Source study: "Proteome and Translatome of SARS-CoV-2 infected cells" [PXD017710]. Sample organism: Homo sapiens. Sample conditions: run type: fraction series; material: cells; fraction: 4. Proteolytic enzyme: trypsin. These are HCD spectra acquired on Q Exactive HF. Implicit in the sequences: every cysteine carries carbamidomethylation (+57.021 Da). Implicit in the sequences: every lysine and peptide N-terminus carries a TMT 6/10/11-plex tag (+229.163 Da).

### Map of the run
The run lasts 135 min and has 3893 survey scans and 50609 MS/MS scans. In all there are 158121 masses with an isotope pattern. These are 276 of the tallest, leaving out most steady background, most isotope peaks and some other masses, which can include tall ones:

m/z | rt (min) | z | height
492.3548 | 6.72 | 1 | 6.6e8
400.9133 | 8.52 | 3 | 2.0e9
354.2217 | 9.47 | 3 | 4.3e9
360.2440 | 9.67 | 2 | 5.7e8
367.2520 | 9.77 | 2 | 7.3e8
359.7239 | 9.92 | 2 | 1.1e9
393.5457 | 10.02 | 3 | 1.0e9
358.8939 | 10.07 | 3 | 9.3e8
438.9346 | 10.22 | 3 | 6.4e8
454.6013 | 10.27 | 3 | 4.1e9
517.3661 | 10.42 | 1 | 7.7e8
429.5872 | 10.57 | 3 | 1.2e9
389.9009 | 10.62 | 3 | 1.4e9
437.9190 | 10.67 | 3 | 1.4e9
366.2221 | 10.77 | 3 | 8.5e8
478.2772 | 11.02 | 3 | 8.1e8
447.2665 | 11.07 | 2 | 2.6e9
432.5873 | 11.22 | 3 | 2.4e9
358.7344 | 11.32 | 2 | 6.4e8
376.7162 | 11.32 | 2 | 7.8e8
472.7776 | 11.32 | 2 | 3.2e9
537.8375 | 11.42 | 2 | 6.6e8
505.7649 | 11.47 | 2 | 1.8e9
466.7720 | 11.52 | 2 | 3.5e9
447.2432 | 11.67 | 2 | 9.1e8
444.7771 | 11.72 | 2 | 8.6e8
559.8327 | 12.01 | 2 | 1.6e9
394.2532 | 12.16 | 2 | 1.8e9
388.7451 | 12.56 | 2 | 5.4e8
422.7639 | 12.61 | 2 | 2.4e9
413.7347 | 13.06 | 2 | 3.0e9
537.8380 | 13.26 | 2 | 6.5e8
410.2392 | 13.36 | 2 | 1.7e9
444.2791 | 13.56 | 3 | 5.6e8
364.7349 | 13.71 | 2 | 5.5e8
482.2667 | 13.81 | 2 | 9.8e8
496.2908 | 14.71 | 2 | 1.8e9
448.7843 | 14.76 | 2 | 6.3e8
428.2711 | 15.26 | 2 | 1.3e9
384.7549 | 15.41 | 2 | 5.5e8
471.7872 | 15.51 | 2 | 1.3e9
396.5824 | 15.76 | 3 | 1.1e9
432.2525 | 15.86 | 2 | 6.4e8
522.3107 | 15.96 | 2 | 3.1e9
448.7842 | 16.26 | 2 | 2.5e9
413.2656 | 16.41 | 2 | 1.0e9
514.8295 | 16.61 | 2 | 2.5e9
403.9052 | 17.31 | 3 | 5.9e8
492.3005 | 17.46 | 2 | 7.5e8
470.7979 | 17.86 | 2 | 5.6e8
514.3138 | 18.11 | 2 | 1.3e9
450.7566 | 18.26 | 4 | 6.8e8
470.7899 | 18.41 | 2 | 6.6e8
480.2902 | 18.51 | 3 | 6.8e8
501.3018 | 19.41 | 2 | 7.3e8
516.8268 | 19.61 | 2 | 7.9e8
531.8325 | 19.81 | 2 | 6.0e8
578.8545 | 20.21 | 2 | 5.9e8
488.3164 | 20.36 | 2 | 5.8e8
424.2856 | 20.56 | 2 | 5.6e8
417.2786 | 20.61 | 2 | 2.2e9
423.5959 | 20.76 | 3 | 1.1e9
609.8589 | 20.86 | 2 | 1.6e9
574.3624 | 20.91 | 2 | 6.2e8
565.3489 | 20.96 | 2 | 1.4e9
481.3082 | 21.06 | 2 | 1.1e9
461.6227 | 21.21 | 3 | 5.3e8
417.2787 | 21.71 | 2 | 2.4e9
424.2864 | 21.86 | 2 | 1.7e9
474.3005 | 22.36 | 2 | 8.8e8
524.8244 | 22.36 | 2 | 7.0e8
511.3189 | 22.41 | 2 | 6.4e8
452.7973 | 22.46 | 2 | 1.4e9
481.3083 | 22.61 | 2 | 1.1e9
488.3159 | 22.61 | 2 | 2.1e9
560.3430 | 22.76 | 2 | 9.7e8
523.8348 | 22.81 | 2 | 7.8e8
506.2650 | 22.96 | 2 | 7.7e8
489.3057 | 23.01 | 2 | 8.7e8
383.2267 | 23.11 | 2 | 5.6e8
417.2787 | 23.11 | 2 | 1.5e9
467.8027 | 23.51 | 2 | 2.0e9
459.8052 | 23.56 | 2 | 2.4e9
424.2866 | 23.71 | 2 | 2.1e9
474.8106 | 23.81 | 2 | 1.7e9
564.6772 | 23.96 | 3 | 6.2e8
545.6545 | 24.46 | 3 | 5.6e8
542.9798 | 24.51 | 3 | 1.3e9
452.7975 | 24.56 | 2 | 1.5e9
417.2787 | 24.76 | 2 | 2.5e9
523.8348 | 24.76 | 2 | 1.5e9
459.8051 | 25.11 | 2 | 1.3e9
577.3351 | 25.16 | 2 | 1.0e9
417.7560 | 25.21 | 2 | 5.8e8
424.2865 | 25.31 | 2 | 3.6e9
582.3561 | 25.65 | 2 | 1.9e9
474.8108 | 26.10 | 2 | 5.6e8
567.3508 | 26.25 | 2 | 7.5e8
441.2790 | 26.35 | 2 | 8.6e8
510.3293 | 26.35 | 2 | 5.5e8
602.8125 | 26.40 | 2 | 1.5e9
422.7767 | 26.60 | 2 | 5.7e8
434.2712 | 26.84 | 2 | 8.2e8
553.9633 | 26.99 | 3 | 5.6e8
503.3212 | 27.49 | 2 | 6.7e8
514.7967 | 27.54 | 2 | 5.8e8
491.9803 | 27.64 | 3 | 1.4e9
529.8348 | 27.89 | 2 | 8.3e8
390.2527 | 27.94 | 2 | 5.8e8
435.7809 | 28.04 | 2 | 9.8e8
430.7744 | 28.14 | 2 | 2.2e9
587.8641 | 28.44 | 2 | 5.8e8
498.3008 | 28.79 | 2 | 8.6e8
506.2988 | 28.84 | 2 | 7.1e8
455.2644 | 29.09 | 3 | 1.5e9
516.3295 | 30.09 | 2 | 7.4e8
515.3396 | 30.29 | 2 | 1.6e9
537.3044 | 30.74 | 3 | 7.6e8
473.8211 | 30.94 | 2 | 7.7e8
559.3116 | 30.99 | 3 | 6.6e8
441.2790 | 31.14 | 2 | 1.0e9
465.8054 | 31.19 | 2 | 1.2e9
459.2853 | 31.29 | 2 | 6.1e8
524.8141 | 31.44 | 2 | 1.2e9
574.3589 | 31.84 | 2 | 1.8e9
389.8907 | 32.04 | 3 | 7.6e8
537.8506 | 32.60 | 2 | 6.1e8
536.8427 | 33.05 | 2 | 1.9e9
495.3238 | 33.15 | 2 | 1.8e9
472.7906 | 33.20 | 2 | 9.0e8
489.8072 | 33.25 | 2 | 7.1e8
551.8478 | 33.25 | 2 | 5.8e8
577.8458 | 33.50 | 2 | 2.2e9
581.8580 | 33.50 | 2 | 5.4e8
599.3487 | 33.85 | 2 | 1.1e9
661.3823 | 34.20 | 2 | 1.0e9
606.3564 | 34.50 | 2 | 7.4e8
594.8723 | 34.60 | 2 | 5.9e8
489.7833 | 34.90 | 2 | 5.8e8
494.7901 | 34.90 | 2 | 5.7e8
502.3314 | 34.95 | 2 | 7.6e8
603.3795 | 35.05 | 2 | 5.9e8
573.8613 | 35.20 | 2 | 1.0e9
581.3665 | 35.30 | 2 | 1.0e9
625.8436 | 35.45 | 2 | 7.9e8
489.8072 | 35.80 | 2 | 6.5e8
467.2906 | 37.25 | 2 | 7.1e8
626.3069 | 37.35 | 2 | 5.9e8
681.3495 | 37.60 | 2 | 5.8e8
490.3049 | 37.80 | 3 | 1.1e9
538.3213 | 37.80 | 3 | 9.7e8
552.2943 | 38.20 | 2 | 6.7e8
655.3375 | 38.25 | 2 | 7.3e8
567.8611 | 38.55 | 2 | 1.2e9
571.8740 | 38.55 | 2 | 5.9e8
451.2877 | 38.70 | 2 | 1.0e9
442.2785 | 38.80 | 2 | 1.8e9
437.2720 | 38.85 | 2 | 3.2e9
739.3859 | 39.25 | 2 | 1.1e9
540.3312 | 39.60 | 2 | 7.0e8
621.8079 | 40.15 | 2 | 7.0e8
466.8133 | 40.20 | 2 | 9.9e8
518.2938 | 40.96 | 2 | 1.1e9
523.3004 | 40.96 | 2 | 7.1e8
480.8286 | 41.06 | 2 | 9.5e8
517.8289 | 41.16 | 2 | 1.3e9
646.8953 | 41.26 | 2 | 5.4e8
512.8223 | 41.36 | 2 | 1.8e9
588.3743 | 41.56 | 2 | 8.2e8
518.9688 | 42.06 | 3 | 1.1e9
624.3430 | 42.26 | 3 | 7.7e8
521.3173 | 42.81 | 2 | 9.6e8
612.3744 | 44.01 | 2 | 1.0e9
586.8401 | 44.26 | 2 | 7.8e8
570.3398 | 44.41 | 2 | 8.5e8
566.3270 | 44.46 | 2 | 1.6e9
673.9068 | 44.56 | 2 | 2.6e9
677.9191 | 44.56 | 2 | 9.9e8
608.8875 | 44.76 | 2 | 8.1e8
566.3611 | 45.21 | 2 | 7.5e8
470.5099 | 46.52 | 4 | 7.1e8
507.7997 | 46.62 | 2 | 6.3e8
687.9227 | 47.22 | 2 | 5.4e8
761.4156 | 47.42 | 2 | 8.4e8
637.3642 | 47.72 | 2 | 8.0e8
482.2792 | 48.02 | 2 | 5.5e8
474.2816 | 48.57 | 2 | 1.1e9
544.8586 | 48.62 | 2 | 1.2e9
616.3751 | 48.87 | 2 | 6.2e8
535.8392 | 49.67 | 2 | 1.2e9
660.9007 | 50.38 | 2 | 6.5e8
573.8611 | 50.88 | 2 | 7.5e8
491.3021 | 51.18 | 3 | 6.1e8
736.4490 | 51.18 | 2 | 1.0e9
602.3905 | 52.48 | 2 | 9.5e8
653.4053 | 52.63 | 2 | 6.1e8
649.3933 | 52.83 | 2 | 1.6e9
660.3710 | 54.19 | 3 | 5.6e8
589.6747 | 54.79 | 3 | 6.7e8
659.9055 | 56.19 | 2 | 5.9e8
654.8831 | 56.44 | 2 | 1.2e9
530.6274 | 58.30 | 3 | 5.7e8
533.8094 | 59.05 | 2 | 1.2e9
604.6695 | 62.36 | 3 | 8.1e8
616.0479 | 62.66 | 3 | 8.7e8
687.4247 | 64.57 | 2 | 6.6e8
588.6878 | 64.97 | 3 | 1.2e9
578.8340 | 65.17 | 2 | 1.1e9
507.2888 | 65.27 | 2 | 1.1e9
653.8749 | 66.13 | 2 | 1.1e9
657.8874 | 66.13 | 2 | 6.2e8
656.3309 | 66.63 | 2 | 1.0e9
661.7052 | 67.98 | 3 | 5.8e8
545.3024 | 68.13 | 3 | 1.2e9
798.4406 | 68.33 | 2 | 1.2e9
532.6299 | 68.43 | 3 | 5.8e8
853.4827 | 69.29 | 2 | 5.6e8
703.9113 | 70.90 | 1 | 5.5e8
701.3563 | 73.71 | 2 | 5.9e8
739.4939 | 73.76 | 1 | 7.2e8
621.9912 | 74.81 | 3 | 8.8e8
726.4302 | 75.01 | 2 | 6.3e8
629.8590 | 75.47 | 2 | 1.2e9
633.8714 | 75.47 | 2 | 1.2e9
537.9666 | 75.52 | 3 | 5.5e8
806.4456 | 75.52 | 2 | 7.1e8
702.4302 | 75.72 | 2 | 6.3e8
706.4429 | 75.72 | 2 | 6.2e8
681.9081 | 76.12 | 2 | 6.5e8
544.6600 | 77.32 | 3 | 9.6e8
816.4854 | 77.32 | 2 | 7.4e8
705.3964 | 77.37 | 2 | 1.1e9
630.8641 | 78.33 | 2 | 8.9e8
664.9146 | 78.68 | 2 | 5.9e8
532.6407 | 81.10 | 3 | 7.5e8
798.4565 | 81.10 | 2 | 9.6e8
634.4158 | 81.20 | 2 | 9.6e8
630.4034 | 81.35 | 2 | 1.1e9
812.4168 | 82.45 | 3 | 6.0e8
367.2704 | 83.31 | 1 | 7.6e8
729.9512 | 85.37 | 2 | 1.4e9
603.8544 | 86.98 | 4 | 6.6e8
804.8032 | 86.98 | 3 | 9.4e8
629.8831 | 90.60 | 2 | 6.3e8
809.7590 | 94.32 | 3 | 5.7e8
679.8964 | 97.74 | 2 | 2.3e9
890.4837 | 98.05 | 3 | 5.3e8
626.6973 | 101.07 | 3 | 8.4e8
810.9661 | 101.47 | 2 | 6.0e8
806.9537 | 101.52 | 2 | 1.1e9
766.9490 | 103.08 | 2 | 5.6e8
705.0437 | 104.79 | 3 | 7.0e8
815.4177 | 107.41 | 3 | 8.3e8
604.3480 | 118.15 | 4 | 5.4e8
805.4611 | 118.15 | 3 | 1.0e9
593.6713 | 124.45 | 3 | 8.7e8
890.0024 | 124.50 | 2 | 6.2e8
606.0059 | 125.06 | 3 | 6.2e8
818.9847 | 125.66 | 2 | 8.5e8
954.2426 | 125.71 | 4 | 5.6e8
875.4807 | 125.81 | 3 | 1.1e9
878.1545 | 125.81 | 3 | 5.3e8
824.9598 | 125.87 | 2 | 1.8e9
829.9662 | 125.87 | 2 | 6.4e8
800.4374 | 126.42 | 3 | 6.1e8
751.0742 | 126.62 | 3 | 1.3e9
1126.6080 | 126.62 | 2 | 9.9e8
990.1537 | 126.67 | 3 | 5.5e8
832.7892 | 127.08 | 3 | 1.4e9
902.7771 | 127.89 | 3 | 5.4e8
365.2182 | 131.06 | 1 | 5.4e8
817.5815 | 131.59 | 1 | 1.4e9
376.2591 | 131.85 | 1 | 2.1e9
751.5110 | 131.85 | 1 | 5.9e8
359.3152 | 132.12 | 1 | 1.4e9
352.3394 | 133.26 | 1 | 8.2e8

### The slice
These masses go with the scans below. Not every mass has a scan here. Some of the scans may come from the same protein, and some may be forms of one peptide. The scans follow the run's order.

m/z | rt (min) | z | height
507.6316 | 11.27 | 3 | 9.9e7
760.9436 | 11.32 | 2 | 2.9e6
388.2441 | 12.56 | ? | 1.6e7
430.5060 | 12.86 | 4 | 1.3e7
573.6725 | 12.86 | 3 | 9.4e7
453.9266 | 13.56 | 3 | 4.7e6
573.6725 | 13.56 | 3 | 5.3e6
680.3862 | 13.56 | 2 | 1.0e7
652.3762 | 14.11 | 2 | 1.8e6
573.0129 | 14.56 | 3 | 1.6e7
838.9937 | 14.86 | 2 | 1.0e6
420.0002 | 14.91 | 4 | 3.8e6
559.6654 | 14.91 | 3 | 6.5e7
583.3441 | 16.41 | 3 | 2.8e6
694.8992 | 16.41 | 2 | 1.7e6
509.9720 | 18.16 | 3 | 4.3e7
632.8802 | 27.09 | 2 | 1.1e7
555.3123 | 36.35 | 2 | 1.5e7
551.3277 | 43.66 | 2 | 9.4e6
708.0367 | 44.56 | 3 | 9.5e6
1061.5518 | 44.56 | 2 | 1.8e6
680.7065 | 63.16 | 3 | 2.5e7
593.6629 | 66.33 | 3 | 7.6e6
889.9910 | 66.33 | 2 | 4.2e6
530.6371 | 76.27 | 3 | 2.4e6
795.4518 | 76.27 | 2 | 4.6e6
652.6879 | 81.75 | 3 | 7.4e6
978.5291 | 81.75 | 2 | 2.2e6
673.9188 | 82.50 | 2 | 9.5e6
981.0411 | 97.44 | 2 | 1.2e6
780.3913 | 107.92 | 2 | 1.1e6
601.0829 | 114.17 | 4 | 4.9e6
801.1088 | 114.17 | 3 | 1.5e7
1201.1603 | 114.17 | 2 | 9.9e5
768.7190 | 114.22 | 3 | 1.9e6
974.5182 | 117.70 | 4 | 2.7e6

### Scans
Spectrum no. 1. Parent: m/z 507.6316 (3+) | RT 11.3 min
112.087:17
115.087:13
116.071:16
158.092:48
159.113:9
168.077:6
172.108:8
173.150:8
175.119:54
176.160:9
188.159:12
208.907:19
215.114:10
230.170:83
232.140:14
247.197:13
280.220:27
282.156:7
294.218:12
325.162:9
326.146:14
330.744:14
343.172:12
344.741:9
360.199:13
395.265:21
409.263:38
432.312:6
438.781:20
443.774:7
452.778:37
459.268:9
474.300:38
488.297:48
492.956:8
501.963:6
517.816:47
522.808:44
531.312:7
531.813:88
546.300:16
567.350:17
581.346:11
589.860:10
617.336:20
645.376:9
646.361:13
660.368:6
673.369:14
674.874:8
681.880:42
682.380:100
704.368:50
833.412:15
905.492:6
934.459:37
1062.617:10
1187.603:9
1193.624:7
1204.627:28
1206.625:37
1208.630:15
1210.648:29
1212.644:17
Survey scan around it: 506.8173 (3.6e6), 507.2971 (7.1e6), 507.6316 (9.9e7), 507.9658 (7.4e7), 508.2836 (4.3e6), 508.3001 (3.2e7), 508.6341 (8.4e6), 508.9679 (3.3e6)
Ranking:
1) KTESASVQGR, probability 99%
Protein: Ribosome-binding protein 1 (RRBP1, Q9P2E9)
Fragment assignments:
112.09	imm(R-NH3)
158.09	y1-NH3
175.12	y1
215.11	y2-NH3
230.17	tag ion
232.14	y2
294.22	b1^2
343.17	y3-NH3
344.74	b2^2
360.20	y3
409.26	b3^2
443.77	b4-H2O^2
452.78	b4^2
459.27	y4
488.30	b5^2
522.81	b6-H2O^2
531.81	b6^2
546.30	y5
581.35	b7^2
617.34	y6
645.38	b8^2
704.37	y7
833.41	y8
934.46	y9
1062.62	b6

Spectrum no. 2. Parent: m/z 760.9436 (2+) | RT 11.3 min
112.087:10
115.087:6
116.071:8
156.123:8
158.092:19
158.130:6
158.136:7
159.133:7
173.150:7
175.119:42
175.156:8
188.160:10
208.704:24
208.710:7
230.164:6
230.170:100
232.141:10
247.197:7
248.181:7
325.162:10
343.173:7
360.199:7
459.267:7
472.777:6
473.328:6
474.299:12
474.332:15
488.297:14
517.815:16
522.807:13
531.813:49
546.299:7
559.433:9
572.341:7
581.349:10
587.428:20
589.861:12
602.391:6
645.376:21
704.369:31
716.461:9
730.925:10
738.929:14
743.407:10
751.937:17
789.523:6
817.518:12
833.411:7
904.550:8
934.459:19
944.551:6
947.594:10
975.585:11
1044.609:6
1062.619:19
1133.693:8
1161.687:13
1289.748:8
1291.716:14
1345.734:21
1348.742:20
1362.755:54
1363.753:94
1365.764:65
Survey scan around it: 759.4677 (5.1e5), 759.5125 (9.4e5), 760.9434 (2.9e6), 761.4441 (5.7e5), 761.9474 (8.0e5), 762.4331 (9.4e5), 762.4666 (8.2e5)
Same neutral mass as scan 1, at another charge and at about the same time. Recurring here: that scan's y1, y2, y3, y4, y5, y7, y8 and y9.
Ranking:
1) KTESASVQGR, probability 99%
Protein: Ribosome-binding protein 1 (RRBP1, Q9P2E9)
Fragment assignments:
112.09	imm(R-NH3)
158.09	y1-NH3
175.12	y1
230.17	tag ion
232.14	y2
343.17	y3-NH3
360.20	y3
459.27	y4
488.30	b5^2
522.81	b6-H2O^2
531.81	b6^2
546.30	y5
559.43	a1
572.34	b7-H2O^2
581.35	b7^2
587.43	b1
645.38	b8^2
704.37	y7
751.94	precursor-H2O^2
789.52	a3
817.52	b3
833.41	y8
904.55	b4
934.46	y9
947.59	a5
975.59	b5
1044.61	b6-H2O
1062.62	b6
1133.69	a7
1161.69	b7
1289.75	b8

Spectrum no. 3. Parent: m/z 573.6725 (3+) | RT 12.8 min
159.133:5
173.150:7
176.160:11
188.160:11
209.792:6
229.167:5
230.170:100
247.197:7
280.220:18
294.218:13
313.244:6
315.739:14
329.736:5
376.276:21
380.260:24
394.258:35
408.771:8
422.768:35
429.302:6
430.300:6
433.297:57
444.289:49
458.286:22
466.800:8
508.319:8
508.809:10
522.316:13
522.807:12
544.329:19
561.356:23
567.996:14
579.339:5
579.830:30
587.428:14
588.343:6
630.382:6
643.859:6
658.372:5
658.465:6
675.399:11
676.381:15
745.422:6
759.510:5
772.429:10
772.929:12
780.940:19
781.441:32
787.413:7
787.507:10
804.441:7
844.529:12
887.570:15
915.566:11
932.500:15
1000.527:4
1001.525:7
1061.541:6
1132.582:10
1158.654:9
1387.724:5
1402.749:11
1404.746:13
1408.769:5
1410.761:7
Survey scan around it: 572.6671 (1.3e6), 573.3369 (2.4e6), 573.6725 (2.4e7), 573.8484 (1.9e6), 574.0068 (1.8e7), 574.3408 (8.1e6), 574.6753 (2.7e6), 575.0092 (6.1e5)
Ranking:
1) KAEGAQN(+0.98)QGK, probability 90%
2) KAEGAQ(+0.98)NQGK, probability 10%
These differ only in where the modification sits.
Protein: Ribosome-binding protein 1 (RRBP1, Q9P2E9)
Fragment assignments, assuming the first:
230.17	tag ion
294.22	b1^2
329.74	b2^2
376.28	y1
394.26	b3^2
422.77	b4^2
433.30	y2
458.29	b5^2
522.32	b6^2
544.33	y3-NH3
561.36	y3
568.00	precursor-NH3^3
579.83	b7^2
587.43	b1
643.86	b8^2
658.37	y4-H2O
658.47	b2
676.38	y4
759.51	a3
787.41	y5-NH3
787.51	b3
804.44	y5
844.53	b4
887.57	a5
915.57	b5
932.50	y7
1061.54	y8
1132.58	y9
1158.65	b7

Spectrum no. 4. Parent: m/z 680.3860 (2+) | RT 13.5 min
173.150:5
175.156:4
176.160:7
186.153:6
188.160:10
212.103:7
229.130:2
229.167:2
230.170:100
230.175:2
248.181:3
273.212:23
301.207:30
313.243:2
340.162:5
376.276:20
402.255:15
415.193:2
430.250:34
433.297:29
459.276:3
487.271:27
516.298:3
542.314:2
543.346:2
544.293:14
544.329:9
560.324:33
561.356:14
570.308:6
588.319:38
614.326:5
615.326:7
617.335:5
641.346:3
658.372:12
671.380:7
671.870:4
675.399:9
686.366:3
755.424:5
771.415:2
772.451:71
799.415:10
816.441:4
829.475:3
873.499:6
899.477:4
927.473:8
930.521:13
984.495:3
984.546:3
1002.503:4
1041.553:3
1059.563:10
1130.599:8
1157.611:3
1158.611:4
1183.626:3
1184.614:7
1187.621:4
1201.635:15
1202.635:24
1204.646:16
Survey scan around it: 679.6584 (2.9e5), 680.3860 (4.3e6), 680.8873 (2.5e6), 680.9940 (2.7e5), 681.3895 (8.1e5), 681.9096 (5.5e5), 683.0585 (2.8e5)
Ranking:
1) AEGTPNQGK, probability 99%
Protein: Ribosome-binding protein 1 (RRBP1, Q9P2E9)
Fragment assignments:
212.10	int PN
230.17	tag ion
273.21	a1
301.21	b1
340.16	int PNQ
376.28	y1
402.26	a2
430.25	b2
433.30	y2
459.28	a3
487.27	b3
543.35	y3-H2O
544.33	y3-NH3
560.32	a4
561.36	y3
570.31	b4-H2O
588.32	b4
658.37	y4-NH3
671.38	precursor-H2O^2
671.87	precursor-NH3^2
675.40	y4
755.42	y5-NH3
771.42	a6
772.45	y5
799.42	b6
873.50	y6
899.48	a7
927.47	b7
930.52	y7
984.50	b8
1041.55	y8-H2O
1059.56	y8

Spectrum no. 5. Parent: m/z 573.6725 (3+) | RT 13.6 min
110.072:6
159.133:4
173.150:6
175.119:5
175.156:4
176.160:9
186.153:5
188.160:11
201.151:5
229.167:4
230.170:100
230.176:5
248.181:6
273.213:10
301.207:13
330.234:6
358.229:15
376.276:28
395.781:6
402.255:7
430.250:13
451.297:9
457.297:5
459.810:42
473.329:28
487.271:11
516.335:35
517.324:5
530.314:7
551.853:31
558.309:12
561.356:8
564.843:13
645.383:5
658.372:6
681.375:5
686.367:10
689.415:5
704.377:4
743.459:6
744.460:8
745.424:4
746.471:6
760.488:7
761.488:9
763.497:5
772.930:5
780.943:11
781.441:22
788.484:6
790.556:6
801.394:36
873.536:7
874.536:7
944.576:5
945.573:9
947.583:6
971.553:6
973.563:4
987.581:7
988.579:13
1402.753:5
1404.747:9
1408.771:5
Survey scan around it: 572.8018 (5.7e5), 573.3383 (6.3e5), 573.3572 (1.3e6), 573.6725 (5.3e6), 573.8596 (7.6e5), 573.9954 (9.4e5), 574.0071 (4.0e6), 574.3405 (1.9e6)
Ranking:
1) AEGAQN(+0.98)QGKK, probability 98%
Protein: Ribosome-binding protein 1 (RRBP1, Q9P2E9)
Fragment assignments:
230.17	tag ion
273.21	a1
301.21	b1
376.28	y1
395.78	y3^2
402.26	a2
430.25	b2
451.30	y4-NH3^2
459.81	y4^2
487.27	b3
517.32	y5^2
530.31	a4
558.31	b4
645.38	y8^2
658.37	a5
686.37	b5
790.56	y3
801.39	b6

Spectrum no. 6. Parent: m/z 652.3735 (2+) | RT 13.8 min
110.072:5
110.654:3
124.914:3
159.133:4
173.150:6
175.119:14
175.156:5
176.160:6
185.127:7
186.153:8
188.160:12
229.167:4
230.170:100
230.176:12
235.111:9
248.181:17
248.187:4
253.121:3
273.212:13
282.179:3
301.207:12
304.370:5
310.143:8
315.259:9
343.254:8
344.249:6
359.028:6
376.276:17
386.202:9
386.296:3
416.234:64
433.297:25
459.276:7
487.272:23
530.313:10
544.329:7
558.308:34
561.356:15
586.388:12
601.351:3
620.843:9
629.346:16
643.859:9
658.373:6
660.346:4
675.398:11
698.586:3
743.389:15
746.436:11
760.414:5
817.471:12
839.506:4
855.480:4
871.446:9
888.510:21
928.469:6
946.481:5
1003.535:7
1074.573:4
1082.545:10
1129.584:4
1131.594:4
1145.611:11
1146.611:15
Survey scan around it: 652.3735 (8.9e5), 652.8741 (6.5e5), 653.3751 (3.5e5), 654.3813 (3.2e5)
Ranking:
1) ADAAANQGK, probability 99%
Protein: Ribosome-binding protein 1 (RRBP1, Q9P2E9)
Fragment assignments:
230.17	tag ion
273.21	a1
301.21	b1
376.28	y1
416.23	b2
433.30	y2
459.28	a3
487.27	b3
530.31	a4
544.33	y3-NH3
558.31	b4
561.36	y3
601.35	a5
629.35	b5
643.86	precursor-NH3^2
658.37	y4-NH3
675.40	y4
743.39	b6
746.44	y5
817.47	y6
871.45	b7
888.51	y7
928.47	b8
1003.54	y8

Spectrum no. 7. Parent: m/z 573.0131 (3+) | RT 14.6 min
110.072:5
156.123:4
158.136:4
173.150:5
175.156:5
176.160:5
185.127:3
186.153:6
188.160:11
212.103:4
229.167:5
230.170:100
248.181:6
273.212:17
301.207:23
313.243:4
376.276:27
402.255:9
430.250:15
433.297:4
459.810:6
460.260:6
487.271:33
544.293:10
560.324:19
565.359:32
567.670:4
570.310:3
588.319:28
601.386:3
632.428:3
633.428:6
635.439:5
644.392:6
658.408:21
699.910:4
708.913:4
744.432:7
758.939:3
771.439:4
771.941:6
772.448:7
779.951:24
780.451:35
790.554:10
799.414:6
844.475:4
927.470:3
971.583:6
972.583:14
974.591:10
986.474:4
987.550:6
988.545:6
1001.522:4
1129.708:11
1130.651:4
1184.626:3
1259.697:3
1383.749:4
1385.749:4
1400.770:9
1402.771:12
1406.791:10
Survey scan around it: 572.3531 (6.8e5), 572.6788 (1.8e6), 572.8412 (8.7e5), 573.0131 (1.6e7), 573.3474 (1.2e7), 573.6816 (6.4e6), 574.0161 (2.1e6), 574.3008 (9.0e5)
Compared with scan 4, the neutral mass is about 357.26 Da heavier. Recurring here: that scan's b1, b2, b3, b4, b6, b7 and y1. Moved by the same mass: that scan's y2 to 790.55 (y3 here), y5 to 1129.71 (y6 here).
Ranking:
1) AEGTPNQGKK, probability 99%
Protein: Ribosome-binding protein 1 (RRBP1, Q9P2E9)
Fragment assignments:
230.17	tag ion
273.21	a1
301.21	b1
376.28	y1
402.26	a2
430.25	b2
459.81	y4^2
487.27	b3
560.32	a4
565.36	y6^2
570.31	b4-H2O
588.32	b4
644.39	y8^2
699.91	y9-H2O^2
708.91	y9^2
790.55	y3
799.41	b6
927.47	b7
1129.71	y6

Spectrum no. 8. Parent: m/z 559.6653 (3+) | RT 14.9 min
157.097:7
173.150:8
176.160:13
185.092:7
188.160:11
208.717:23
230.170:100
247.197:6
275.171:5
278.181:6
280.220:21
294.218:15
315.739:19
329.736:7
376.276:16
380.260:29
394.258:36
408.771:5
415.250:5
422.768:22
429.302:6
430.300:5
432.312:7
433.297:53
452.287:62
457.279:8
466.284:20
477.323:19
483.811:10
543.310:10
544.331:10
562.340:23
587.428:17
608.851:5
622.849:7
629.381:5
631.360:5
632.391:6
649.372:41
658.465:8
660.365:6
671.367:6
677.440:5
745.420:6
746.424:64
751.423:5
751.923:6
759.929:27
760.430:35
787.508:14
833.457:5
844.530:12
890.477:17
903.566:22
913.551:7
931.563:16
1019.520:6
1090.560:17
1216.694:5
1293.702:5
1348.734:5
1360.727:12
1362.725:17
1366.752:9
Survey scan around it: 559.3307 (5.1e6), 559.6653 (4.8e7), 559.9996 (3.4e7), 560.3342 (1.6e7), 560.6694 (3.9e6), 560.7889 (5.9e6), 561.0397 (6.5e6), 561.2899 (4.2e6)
Ranking:
1) KAEGSPSEGK, probability 99%
Protein: Ribosome-binding protein 1 (RRBP1, Q9P2E9)
Fragment assignments:
157.10	int SP-CO
185.09	int SP
230.17	tag ion
294.22	b1^2
329.74	b2^2
376.28	y1
394.26	b3^2
422.77	b4^2
433.30	y2
457.28	b5-H2O^2
466.28	b5^2
544.33	y3-H2O
562.34	y3
587.43	b1
622.85	b8^2
631.36	y4-H2O
649.37	y4
658.47	b2
746.42	y5
787.51	b3
833.46	y6
844.53	b4
890.48	y7
903.57	a5
913.55	b5-H2O
931.56	b5
1019.52	y8
1090.56	y9

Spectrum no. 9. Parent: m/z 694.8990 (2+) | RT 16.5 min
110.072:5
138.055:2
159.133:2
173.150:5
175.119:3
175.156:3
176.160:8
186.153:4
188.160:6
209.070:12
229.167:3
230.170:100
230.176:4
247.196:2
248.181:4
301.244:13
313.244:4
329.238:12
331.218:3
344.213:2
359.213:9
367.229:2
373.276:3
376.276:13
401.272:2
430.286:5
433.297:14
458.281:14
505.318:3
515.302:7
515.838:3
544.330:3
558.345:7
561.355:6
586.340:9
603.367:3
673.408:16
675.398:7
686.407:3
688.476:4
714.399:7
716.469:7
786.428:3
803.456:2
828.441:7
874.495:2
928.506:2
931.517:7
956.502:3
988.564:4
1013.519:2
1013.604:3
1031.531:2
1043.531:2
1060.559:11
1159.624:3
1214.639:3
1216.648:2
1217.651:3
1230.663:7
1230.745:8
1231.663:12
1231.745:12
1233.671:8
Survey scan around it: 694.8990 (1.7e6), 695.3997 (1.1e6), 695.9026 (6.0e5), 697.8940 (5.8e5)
Ranking:
1) VEGAQNQGK, probability 99%
Protein: Ribosome-binding protein 1 (RRBP1, Q9P2E9)
Fragment assignments:
230.17	tag ion
301.24	a1
329.24	b1
376.28	y1
430.29	a2
433.30	y2
458.28	b2
515.30	b3
544.33	y3-NH3
558.35	a4
561.36	y3
586.34	b4
675.40	y4
686.41	a5
714.40	b5
786.43	y5-NH3
803.46	y5
828.44	b6
874.50	y6
928.51	a7
931.52	y7
956.50	b7
1013.52	b8
1043.53	y8-NH3
1060.56	y8

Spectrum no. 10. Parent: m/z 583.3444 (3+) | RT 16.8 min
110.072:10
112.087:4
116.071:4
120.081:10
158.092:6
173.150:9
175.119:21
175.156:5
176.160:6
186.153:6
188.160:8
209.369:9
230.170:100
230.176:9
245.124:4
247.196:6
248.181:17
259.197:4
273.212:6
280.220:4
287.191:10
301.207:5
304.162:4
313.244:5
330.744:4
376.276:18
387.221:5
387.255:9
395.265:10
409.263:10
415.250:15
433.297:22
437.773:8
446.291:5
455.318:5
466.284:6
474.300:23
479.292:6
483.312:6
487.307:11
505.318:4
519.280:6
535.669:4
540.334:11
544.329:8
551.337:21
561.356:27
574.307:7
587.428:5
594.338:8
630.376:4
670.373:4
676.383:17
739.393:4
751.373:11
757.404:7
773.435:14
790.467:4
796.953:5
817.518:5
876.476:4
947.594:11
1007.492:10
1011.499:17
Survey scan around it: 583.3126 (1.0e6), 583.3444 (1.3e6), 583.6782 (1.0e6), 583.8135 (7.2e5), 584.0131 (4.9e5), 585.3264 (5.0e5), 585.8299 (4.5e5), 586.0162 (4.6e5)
Ranking:
1) KTEGTPN(+0.98)QGK, probability 99%
Protein: Ribosome-binding protein 1 (RRBP1, Q9P2E9)
Fragment assignments:
230.17	tag ion
376.28	y1
387.22	y5^2
409.26	b3^2
433.30	y2
437.77	b4^2
479.29	b5-H2O^2
544.33	y3-NH3
561.36	y3
587.43	b1
594.34	b7^2
676.38	y4
773.44	y5
817.52	b3

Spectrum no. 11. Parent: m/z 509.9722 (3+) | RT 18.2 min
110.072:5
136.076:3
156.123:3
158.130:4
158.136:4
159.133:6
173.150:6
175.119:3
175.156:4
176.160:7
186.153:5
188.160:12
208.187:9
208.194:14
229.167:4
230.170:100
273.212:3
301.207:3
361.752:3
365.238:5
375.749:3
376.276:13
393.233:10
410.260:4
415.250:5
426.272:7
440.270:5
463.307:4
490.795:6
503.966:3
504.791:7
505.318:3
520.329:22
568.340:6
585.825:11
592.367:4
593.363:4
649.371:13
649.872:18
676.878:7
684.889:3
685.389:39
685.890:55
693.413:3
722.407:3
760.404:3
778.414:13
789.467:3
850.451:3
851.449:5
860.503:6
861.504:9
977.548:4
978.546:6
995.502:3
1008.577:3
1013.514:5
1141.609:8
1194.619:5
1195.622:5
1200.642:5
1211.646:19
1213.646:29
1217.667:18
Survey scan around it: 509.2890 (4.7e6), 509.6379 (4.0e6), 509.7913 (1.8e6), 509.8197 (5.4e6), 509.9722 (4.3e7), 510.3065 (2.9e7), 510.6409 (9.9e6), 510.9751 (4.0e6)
Ranking:
1) YKEEGSK, probability 99%
Protein: Dipeptidyl peptidase 1 (CTSC, P53634)
Fragment assignments:
136.08	imm(Y)
230.17	tag ion
365.24	a1
375.75	b2^2
376.28	y1
393.23	b1
440.27	b3^2
463.31	y2
503.97	precursor-H2O^3
504.79	b4^2
520.33	y3
568.34	y6^2
649.37	y4
760.40	y5-H2O
778.41	y5
1008.58	b4

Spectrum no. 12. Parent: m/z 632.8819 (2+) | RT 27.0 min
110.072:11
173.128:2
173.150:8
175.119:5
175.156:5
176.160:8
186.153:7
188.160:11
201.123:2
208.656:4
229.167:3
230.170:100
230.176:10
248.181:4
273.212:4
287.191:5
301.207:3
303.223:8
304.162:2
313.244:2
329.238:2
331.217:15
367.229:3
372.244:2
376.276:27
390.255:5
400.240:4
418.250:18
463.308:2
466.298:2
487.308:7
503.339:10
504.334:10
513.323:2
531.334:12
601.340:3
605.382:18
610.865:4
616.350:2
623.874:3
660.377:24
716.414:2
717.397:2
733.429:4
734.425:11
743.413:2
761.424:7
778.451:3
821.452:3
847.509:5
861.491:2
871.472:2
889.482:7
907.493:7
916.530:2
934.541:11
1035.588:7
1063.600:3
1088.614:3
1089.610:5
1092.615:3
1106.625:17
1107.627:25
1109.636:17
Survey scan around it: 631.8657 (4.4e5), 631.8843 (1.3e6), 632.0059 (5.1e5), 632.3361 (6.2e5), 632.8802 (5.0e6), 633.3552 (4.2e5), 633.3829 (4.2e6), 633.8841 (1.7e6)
Ranking:
1) TSLETQK, probability 99%
Protein: Liprin-beta-1 (PPFIBP1, Q86W92) (or a close relative)
Fragment assignments:
173.13	int SL-CO
201.12	int SL
230.17	tag ion
303.22	a1
331.22	b1
376.28	y1
390.26	a2
400.24	b2-H2O
418.25	b2
487.31	y2-NH3
503.34	a3
504.33	y2
513.32	b3-H2O
531.33	b3
605.38	y3
623.87	precursor-H2O^2
660.38	b4
716.41	y4-H2O
717.40	y4-NH3
733.43	a5
734.43	y4
743.41	b5-H2O
761.42	b5
847.51	y5
861.49	a6
871.47	b6-H2O
889.48	b6
916.53	y6-H2O
934.54	y6

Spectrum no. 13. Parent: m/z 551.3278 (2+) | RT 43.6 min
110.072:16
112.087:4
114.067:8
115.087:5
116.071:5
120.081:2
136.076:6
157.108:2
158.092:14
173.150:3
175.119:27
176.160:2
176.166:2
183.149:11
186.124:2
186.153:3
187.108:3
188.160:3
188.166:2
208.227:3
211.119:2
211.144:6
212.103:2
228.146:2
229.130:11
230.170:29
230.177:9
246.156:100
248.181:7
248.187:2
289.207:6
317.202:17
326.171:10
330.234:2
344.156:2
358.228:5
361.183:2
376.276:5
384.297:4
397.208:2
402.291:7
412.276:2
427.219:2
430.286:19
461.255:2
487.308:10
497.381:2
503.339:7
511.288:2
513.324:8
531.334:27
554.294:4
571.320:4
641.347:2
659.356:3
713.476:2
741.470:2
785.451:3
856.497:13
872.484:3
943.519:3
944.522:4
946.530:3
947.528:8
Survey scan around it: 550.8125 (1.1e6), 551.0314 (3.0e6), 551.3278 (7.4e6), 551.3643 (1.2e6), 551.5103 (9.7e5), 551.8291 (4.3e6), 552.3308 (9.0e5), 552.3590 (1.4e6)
Ranking:
1) SLTPLDAR, probability 99%
Protein: Dimethyladenosine transferase 2, mitochondrial (TFB2M, Q9H5Q4)
Fragment assignments:
112.09	imm(R-NH3)
157.11	y1-H2O
158.09	y1-NH3
175.12	y1
183.15	int PL-CO
211.14	int PL
228.15	y2-H2O
229.13	y2-NH3
230.17	tag ion
246.16	y2
289.21	a1
317.20	b1
326.17	int PLD
344.16	y3-NH3
361.18	y3
397.21	int PLDA
402.29	a2
412.28	b2-H2O
427.22	int TPLD
430.29	b2
503.34	a3
513.32	b3-H2O
531.33	b3
554.29	y5-NH3
571.32	y5
713.48	a5
741.47	b5
785.45	y7
856.50	b6

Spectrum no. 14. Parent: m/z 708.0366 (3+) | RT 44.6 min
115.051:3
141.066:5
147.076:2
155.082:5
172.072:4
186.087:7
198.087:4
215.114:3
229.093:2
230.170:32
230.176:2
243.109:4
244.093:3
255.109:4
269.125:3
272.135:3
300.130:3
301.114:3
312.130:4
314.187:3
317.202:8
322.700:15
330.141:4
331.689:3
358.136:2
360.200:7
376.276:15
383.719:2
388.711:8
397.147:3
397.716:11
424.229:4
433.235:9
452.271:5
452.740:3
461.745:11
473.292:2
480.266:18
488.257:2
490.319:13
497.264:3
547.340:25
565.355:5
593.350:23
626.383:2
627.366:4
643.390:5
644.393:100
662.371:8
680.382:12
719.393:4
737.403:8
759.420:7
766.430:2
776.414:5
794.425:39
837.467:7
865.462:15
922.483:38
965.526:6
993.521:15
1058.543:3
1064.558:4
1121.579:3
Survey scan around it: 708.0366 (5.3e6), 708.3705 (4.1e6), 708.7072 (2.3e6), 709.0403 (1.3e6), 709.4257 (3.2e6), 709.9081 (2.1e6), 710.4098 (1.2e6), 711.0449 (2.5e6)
Ranking:
1) SYLSGGAGAAGGGGADPGNK, probability 99%
Protein: Transcriptional repressor protein YY1 (YY1, P25490)
Fragment assignments:
115.05	int GG
155.08	int PG
172.07	int GN
186.09	int GGA
229.09	int GGGG
230.17	tag ion
243.11	int GGAG
244.09	int GAD
269.13	int PGN
301.11	int GGAD
314.19	y4-NH3^2
317.20	b1
322.70	y4^2
376.28	y1
452.27	a2
473.29	y2-NH3
480.27	b2
490.32	y2
547.34	y3
565.36	a3
593.35	b3
626.38	y4-H2O
627.37	y4-NH3
644.39	y4
662.37	b4-H2O
680.38	b4
719.39	b5-H2O
737.40	b5
759.42	y5
766.43	a6
776.41	b6-H2O
794.43	b6
837.47	a7
865.46	b7
922.48	b8
965.53	a9
993.52	b9
1058.54	y10
1064.56	b10
1121.58	b11

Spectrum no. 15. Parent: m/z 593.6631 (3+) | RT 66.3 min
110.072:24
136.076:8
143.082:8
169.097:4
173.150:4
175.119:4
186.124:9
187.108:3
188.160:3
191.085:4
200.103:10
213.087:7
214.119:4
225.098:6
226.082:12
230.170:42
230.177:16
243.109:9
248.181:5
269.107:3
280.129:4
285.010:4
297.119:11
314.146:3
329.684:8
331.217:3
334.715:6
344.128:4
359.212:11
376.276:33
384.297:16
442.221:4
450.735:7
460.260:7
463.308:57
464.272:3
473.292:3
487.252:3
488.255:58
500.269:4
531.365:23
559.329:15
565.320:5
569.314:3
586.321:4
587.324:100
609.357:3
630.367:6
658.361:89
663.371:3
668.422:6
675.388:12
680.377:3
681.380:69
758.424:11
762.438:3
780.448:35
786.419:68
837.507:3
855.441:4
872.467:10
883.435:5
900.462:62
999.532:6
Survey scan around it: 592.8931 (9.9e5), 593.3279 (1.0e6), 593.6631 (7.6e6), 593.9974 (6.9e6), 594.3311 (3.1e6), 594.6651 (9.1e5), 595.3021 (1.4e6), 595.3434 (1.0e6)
Ranking:
1) EEVAQNVVSMSK, probability 99%
Protein: N-myc-interactor (NMI, Q13287)
Fragment assignments:
169.10	int VS-H2O
186.12	int NV-CO
187.11	int VS
200.10	int AQ
214.12	int NV
230.17	tag ion
243.11	int QN
314.15	int AQN
331.22	a1
359.21	b1
376.28	y1
460.26	a2
463.31	y2
488.26	b2
559.33	a3
569.31	b3-H2O
587.32	b3
630.37	a4
658.36	b4
663.37	y4-H2O
681.38	y4
758.42	a5
762.44	y5-H2O
780.45	y5
786.42	b5
872.47	a6
883.44	b6-NH3
900.46	b6
999.53	b7

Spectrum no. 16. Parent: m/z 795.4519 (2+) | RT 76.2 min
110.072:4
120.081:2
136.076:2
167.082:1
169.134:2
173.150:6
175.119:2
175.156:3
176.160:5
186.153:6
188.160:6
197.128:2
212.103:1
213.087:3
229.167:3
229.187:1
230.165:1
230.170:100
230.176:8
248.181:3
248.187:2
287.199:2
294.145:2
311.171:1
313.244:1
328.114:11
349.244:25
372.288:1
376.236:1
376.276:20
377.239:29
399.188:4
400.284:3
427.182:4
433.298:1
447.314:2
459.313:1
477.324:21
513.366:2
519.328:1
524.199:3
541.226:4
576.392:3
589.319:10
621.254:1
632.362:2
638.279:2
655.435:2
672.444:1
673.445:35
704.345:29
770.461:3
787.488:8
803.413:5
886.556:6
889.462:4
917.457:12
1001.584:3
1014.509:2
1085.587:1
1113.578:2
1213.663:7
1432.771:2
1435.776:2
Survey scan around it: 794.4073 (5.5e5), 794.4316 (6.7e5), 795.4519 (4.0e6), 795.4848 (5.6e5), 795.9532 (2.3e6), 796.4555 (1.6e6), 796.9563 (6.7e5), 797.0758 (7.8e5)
Ranking:
1) FPDDVNPVTK, probability 99%
Protein: Succinate dehydrogenase assembly factor 4, mitochondrial (SDHAF4, Q5VUM1)
Fragment assignments:
120.08	imm(F)
169.13	int PV-CO
197.13	int PV
212.10	int NP
213.09	int PD
230.17	tag ion
311.17	int VNP
328.11	int PDD
349.24	a1
376.28	y1
377.24	b1
427.18	int PDDV
459.31	y2-H2O
477.32	y2
541.23	int PDDVN
576.39	y3
589.32	b3
638.28	int PDDVNP
655.44	y4-H2O
673.45	y4
704.35	b4
770.46	y5-NH3
787.49	y5
803.41	b5
886.56	y6
889.46	a6
917.46	b6
1001.58	y7
1014.51	b7
1085.59	a8
1113.58	b8
1213.66	y9

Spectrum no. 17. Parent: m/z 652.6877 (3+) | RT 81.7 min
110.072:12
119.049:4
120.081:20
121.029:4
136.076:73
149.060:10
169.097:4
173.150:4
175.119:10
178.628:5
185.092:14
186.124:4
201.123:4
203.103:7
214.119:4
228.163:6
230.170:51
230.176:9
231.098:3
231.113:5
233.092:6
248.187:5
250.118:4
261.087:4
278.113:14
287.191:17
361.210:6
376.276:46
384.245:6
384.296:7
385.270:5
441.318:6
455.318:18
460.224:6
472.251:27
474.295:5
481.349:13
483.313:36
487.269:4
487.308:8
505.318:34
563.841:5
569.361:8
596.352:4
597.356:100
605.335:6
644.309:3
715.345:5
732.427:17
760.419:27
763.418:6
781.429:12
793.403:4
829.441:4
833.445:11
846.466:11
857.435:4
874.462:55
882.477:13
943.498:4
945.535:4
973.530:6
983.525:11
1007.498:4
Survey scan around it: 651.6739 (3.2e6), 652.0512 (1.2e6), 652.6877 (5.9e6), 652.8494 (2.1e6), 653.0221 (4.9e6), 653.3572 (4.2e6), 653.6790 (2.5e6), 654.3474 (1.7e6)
Ranking:
1) GPVNYNVTTEFEK, probability 99%
Protein: GPALPP motifs-containing protein 1 (GPALPP1, Q8IXQ4)
Fragment assignments:
120.08	imm(F)
136.08	imm(Y)
185.09	int TT-H2O
186.12	int VN-CO
201.12	int VT
203.10	int TT
214.12	int VN
230.17	tag ion
231.10	int TE
250.12	int NY-CO
278.11	int NY
287.19	b1
376.28	y1
384.25	b2
455.32	a3
483.31	b3
487.31	y2-H2O
505.32	y2
569.36	a4
597.36	b4
732.43	a5
760.42	b5
763.42	y4-H2O
781.43	y4
846.47	a6
857.44	b6-NH3
874.46	b6
882.48	y5
945.54	a7
973.53	b7
983.53	y6

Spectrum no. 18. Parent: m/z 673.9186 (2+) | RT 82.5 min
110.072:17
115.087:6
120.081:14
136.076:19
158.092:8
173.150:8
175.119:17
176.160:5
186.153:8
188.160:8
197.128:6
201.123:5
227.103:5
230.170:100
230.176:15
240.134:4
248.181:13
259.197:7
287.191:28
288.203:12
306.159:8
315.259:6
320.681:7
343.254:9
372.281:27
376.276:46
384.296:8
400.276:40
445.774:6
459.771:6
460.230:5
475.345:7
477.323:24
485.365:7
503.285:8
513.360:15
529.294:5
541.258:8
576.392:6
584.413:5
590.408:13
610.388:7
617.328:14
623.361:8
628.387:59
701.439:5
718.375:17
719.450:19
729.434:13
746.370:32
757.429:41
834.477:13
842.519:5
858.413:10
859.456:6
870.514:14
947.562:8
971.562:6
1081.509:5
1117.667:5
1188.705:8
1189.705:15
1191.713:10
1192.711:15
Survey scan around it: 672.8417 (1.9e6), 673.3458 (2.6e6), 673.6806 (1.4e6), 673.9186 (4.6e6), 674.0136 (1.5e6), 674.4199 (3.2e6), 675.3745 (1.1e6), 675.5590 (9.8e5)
Ranking:
1) GLIDEITK, probability 99%
Protein: N-myc-interactor (NMI, Q13287)
Fragment assignments:
230.17	tag ion
259.20	a1
287.19	b1
372.28	a2
376.28	y1
400.28	b2
477.32	y2
485.37	a3
513.36	b3
590.41	y3
628.39	b4
701.44	y4-H2O
719.45	y4
729.43	a5
757.43	b5
834.48	y5
842.52	a6
870.51	b6
947.56	y6
971.56	b7

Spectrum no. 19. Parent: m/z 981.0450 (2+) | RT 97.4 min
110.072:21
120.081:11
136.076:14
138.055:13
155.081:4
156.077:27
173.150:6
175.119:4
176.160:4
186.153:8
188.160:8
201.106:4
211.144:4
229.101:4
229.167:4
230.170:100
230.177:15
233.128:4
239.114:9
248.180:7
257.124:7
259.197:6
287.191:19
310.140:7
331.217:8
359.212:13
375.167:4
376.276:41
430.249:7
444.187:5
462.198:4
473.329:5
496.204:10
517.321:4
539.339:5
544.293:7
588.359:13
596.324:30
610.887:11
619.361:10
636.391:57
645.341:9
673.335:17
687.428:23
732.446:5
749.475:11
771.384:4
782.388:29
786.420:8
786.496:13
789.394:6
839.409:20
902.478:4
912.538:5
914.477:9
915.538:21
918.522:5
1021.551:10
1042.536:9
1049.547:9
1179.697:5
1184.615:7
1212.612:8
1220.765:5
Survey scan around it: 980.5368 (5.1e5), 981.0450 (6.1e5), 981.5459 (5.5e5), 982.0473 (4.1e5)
Ranking:
1) GPPDADGPLYLPYK, probability 99%
Protein: Ribosome-binding protein 1 (RRBP1, Q9P2E9)
Fragment assignments:
136.08	imm(Y)
230.17	tag ion
259.20	a1
287.19	b1
310.14	int PPD
376.28	y1
496.20	int PPDAD
539.34	y2
596.32	b4
619.36	y3-NH3
636.39	y3
732.45	y4-NH3
749.48	y4
782.39	b6
839.41	b7
912.54	y5
1021.55	a9
1049.55	b9
1179.70	y8
1184.62	a10
1212.61	b10
Apparently also in the isolation window: EANELQQWINEK (2+), giving b2 430.25, b3 544.29, b4 673.34, b5 786.42, b6 914.48, y5 918.52, b7 1042.54

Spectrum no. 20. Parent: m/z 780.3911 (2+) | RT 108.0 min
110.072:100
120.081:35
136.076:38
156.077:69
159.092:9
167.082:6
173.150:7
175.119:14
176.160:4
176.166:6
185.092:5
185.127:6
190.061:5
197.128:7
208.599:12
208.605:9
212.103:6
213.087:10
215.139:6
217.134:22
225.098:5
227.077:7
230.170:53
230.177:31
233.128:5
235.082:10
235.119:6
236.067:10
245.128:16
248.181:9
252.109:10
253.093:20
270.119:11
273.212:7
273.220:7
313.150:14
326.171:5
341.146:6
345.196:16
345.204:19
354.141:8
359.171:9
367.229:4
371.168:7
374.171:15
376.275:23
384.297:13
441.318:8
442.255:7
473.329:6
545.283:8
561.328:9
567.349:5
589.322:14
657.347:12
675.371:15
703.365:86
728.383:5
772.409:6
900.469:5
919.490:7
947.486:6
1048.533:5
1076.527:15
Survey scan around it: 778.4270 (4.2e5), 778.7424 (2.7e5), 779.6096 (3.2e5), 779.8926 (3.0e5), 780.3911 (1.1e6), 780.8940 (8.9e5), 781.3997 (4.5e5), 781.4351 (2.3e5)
Ranking:
1) DPFNPFELTNH, probability 99%
Protein: Dipeptidyl peptidase 1 (CTSC, P53634)
Fragment assignments:
110.07	imm(H)
120.08	imm(F)
156.08	y1
197.13	int LT-H2O
212.10	int NP
215.14	int LT
217.13	int PF-CO
230.17	tag ion
245.13	int PF
252.11	y2-H2O
253.09	y2-NH3
270.12	y2
345.20	b1
354.14	y3-NH3
359.17	int PFN
371.17	y3
374.17	int PFE
442.26	b2
561.33	a3
589.32	b3
675.37	a4
703.37	b4
919.49	a6
947.49	b6
1048.53	a7
1076.53	b7

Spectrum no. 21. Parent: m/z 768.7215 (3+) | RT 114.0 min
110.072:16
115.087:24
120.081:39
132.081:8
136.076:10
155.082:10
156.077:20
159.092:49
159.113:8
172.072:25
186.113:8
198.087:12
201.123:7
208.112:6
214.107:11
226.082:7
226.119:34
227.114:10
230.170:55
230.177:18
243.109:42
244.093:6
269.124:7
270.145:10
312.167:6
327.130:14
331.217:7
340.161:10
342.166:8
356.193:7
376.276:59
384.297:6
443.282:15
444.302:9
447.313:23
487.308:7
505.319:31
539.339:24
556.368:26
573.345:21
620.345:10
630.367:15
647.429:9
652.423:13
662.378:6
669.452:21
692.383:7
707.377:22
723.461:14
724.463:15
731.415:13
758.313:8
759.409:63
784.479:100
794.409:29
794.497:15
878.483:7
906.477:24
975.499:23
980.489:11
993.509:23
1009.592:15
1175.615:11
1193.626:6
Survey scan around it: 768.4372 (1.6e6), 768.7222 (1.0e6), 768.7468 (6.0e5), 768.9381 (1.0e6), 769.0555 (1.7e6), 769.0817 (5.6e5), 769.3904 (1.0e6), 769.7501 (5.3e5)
Ranking:
1) TLEGEFSVTMWSSDEK, probability 99%
Protein: Transcriptional repressor protein YY1 (YY1, P25490)
Fragment assignments:
120.08	imm(F)
159.09	imm(W)
230.17	tag ion
331.22	b1
376.28	y1
444.30	b2
487.31	y2-H2O
505.32	y2
573.35	b3
620.35	y3
630.37	b4
707.38	y4
731.42	a5
759.41	b5
794.41	y5
878.48	a6
906.48	b6
975.50	b7-H2O
980.49	y6
993.51	b7
1175.62	b9-H2O
1193.63	b9

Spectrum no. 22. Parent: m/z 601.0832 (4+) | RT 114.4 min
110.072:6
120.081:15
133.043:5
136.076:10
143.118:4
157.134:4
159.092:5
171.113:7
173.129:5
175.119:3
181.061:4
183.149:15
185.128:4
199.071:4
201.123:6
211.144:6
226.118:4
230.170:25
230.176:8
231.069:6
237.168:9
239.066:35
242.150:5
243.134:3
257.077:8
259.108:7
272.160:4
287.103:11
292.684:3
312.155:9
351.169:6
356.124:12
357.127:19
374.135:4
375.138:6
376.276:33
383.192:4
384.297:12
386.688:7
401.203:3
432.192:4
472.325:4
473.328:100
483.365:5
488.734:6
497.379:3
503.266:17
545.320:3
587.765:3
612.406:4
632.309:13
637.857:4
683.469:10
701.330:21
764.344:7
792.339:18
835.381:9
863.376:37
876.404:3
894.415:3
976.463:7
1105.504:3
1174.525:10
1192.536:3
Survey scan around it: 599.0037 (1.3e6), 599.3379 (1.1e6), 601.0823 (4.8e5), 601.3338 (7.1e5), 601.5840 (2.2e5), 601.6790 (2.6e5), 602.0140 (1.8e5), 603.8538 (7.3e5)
Ranking:
1) GTDECAIESIAVAATPIPK, probability 99%
Protein: Dipeptidyl peptidase 1 (CTSC, P53634)
Fragment assignments:
133.04	imm(C(cam))
143.12	int AV-CO
157.13	int AI-CO
171.11	int AV
173.13	int SI-CO
183.15	int PI-CO
185.13	int AI
201.12	int SI
211.14	int PI
230.17	tag ion
237.17	y2^2
242.15	int AVA
243.13	int IE
272.16	int SIA
376.28	y1
401.20	int AIES
473.33	y2
503.27	b3
632.31	b4
683.47	y4
764.34	a5
792.34	b5
835.38	a6
863.38	b6
976.46	b7
1105.50	b8
1174.53	b9-H2O
1192.54	b9

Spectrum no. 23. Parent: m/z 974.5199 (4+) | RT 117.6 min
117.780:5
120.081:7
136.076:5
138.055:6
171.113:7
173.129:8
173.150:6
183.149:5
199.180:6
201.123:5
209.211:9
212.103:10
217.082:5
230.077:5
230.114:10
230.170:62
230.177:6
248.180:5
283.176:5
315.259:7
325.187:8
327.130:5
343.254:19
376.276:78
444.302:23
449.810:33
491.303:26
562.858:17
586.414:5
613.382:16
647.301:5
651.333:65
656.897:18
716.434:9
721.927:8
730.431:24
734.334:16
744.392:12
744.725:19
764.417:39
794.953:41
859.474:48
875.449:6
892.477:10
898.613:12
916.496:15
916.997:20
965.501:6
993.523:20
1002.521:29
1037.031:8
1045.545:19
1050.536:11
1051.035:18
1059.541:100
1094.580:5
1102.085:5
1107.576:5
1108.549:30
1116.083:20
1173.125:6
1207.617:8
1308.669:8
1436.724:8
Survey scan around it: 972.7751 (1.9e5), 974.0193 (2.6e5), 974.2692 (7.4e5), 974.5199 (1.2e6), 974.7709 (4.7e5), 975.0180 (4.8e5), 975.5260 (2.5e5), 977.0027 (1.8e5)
Ranking:
1) LTPKPETSFEENDGNIILGATVDTQLCDK isolated at M+2, probability 99%
Protein: Liprin-beta-1 (PPFIBP1, Q86W92)
Fragment assignments:
120.08	imm(F)
171.11	int LG
173.13	int TV-CO
201.12	int TV
212.10	int TQ-H2O
217.08	int DT
230.08	int ND
230.11	int TQ
230.17	tag ion
315.26	a1
343.25	b1
376.28	y1
444.30	b2
449.81	b4^2
491.30	y2
562.86	b6^2
613.38	b7^2
651.33	y3
656.90	b8^2
730.43	b9^2
764.42	y4
794.95	b10^2
859.47	b11^2
875.45	y5-NH3
892.48	y5
898.61	b4
916.50	b12^2
917.00	b12^2 13C
965.50	b13-NH3^2
993.52	y6
1002.52	b14^2
1050.54	b15-H2O^2
1051.04	b15-NH3^2
1059.54	b15^2
1107.58	b16-NH3^2
1108.55	y7
1116.08	b16^2
1207.62	y8
1308.67	y9
1436.72	y11

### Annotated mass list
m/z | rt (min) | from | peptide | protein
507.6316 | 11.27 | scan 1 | KTESASVQGR | RRBP1
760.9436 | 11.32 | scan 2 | KTESASVQGR | RRBP1
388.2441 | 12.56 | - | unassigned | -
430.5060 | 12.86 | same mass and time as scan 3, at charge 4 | KAEGAQN(+0.98)QGK (site uncertain) | RRBP1
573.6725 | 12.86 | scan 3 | KAEGAQN(+0.98)QGK (site uncertain) | RRBP1
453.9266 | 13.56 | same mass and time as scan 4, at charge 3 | AEGTPNQGK | RRBP1
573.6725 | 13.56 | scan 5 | AEGAQN(+0.98)QGKK | RRBP1
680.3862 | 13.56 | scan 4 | AEGTPNQGK | RRBP1
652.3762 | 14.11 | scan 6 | ADAAANQGK | RRBP1
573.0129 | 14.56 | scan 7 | AEGTPNQGKK | RRBP1
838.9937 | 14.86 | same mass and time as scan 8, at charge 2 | KAEGSPSEGK | RRBP1
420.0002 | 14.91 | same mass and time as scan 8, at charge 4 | KAEGSPSEGK | RRBP1
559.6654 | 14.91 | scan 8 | KAEGSPSEGK | RRBP1
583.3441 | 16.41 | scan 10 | KTEGTPN(+0.98)QGK | RRBP1
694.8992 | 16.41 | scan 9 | VEGAQNQGK | RRBP1
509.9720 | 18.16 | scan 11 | YKEEGSK | CTSC
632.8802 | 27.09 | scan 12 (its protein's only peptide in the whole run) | TSLETQK | PPFIBP1 (or a close relative) (rests on one peptide)
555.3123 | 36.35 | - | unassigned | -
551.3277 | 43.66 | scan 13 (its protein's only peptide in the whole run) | SLTPLDAR | TFB2M (rests on one peptide)
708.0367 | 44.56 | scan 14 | SYLSGGAGAAGGGGADPGNK | YY1
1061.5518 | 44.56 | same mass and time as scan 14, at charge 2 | SYLSGGAGAAGGGGADPGNK | YY1
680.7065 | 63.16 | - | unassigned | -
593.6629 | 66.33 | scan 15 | EEVAQNVVSMSK | NMI
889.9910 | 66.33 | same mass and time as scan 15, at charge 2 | EEVAQNVVSMSK | NMI
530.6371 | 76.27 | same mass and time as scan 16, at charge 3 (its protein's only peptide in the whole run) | FPDDVNPVTK | SDHAF4 (rests on one peptide)
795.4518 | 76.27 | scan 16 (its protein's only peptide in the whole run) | FPDDVNPVTK | SDHAF4 (rests on one peptide)
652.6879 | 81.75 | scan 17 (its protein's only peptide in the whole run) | GPVNYNVTTEFEK | GPALPP1 (rests on one peptide)
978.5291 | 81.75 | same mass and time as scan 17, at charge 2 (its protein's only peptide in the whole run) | GPVNYNVTTEFEK | GPALPP1 (rests on one peptide)
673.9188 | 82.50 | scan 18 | GLIDEITK | NMI
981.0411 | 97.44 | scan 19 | GPPDADGPLYLPYK | RRBP1
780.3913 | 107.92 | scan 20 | DPFNPFELTNH | CTSC
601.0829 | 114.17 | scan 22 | GTDECAIESIAVAATPIPK | CTSC
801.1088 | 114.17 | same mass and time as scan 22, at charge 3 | GTDECAIESIAVAATPIPK | CTSC
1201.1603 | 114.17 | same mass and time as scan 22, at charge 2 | GTDECAIESIAVAATPIPK | CTSC
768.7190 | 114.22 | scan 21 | TLEGEFSVTMWSSDEK | YY1
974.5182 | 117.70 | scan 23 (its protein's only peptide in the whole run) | LTPKPETSFEENDGNIILGATVDTQLCDK isolated at M+2 | PPFIBP1 (rests on one peptide)

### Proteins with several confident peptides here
- Scans 1, 2, 3, 4, 5, 6, 7, 8, 9, 10 and 19: 10 peptides of Ribosome-binding protein 1 (RRBP1, Q9P2E9). These scans cover residues 222-240, 261-271, 302-310, 569-578, 590-608 and 638-651 of its 1410 residues.
- Scans 11, 20 and 22: 3 peptides of Dipeptidyl peptidase 1 (CTSC, P53634). These scans cover residues 107-113, 395-405 and 444-462 of its 463 residues.
- Scans 12 and 23: 2 peptides of Liprin-beta-1 (PPFIBP1, Q86W92). These scans cover residues 163-169 and 427-455 of its 1011 residues. 1 of the peptides could also come from a close relative.
- Scans 14 and 21: 2 peptides of Transcriptional repressor protein YY1 (YY1, P25490). These scans cover residues 184-203 and 214-229 of its 414 residues.
- Scans 15 and 18: 2 peptides of N-myc-interactor (NMI, Q13287). These scans cover residues 28-35 and 112-123 of its 307 residues.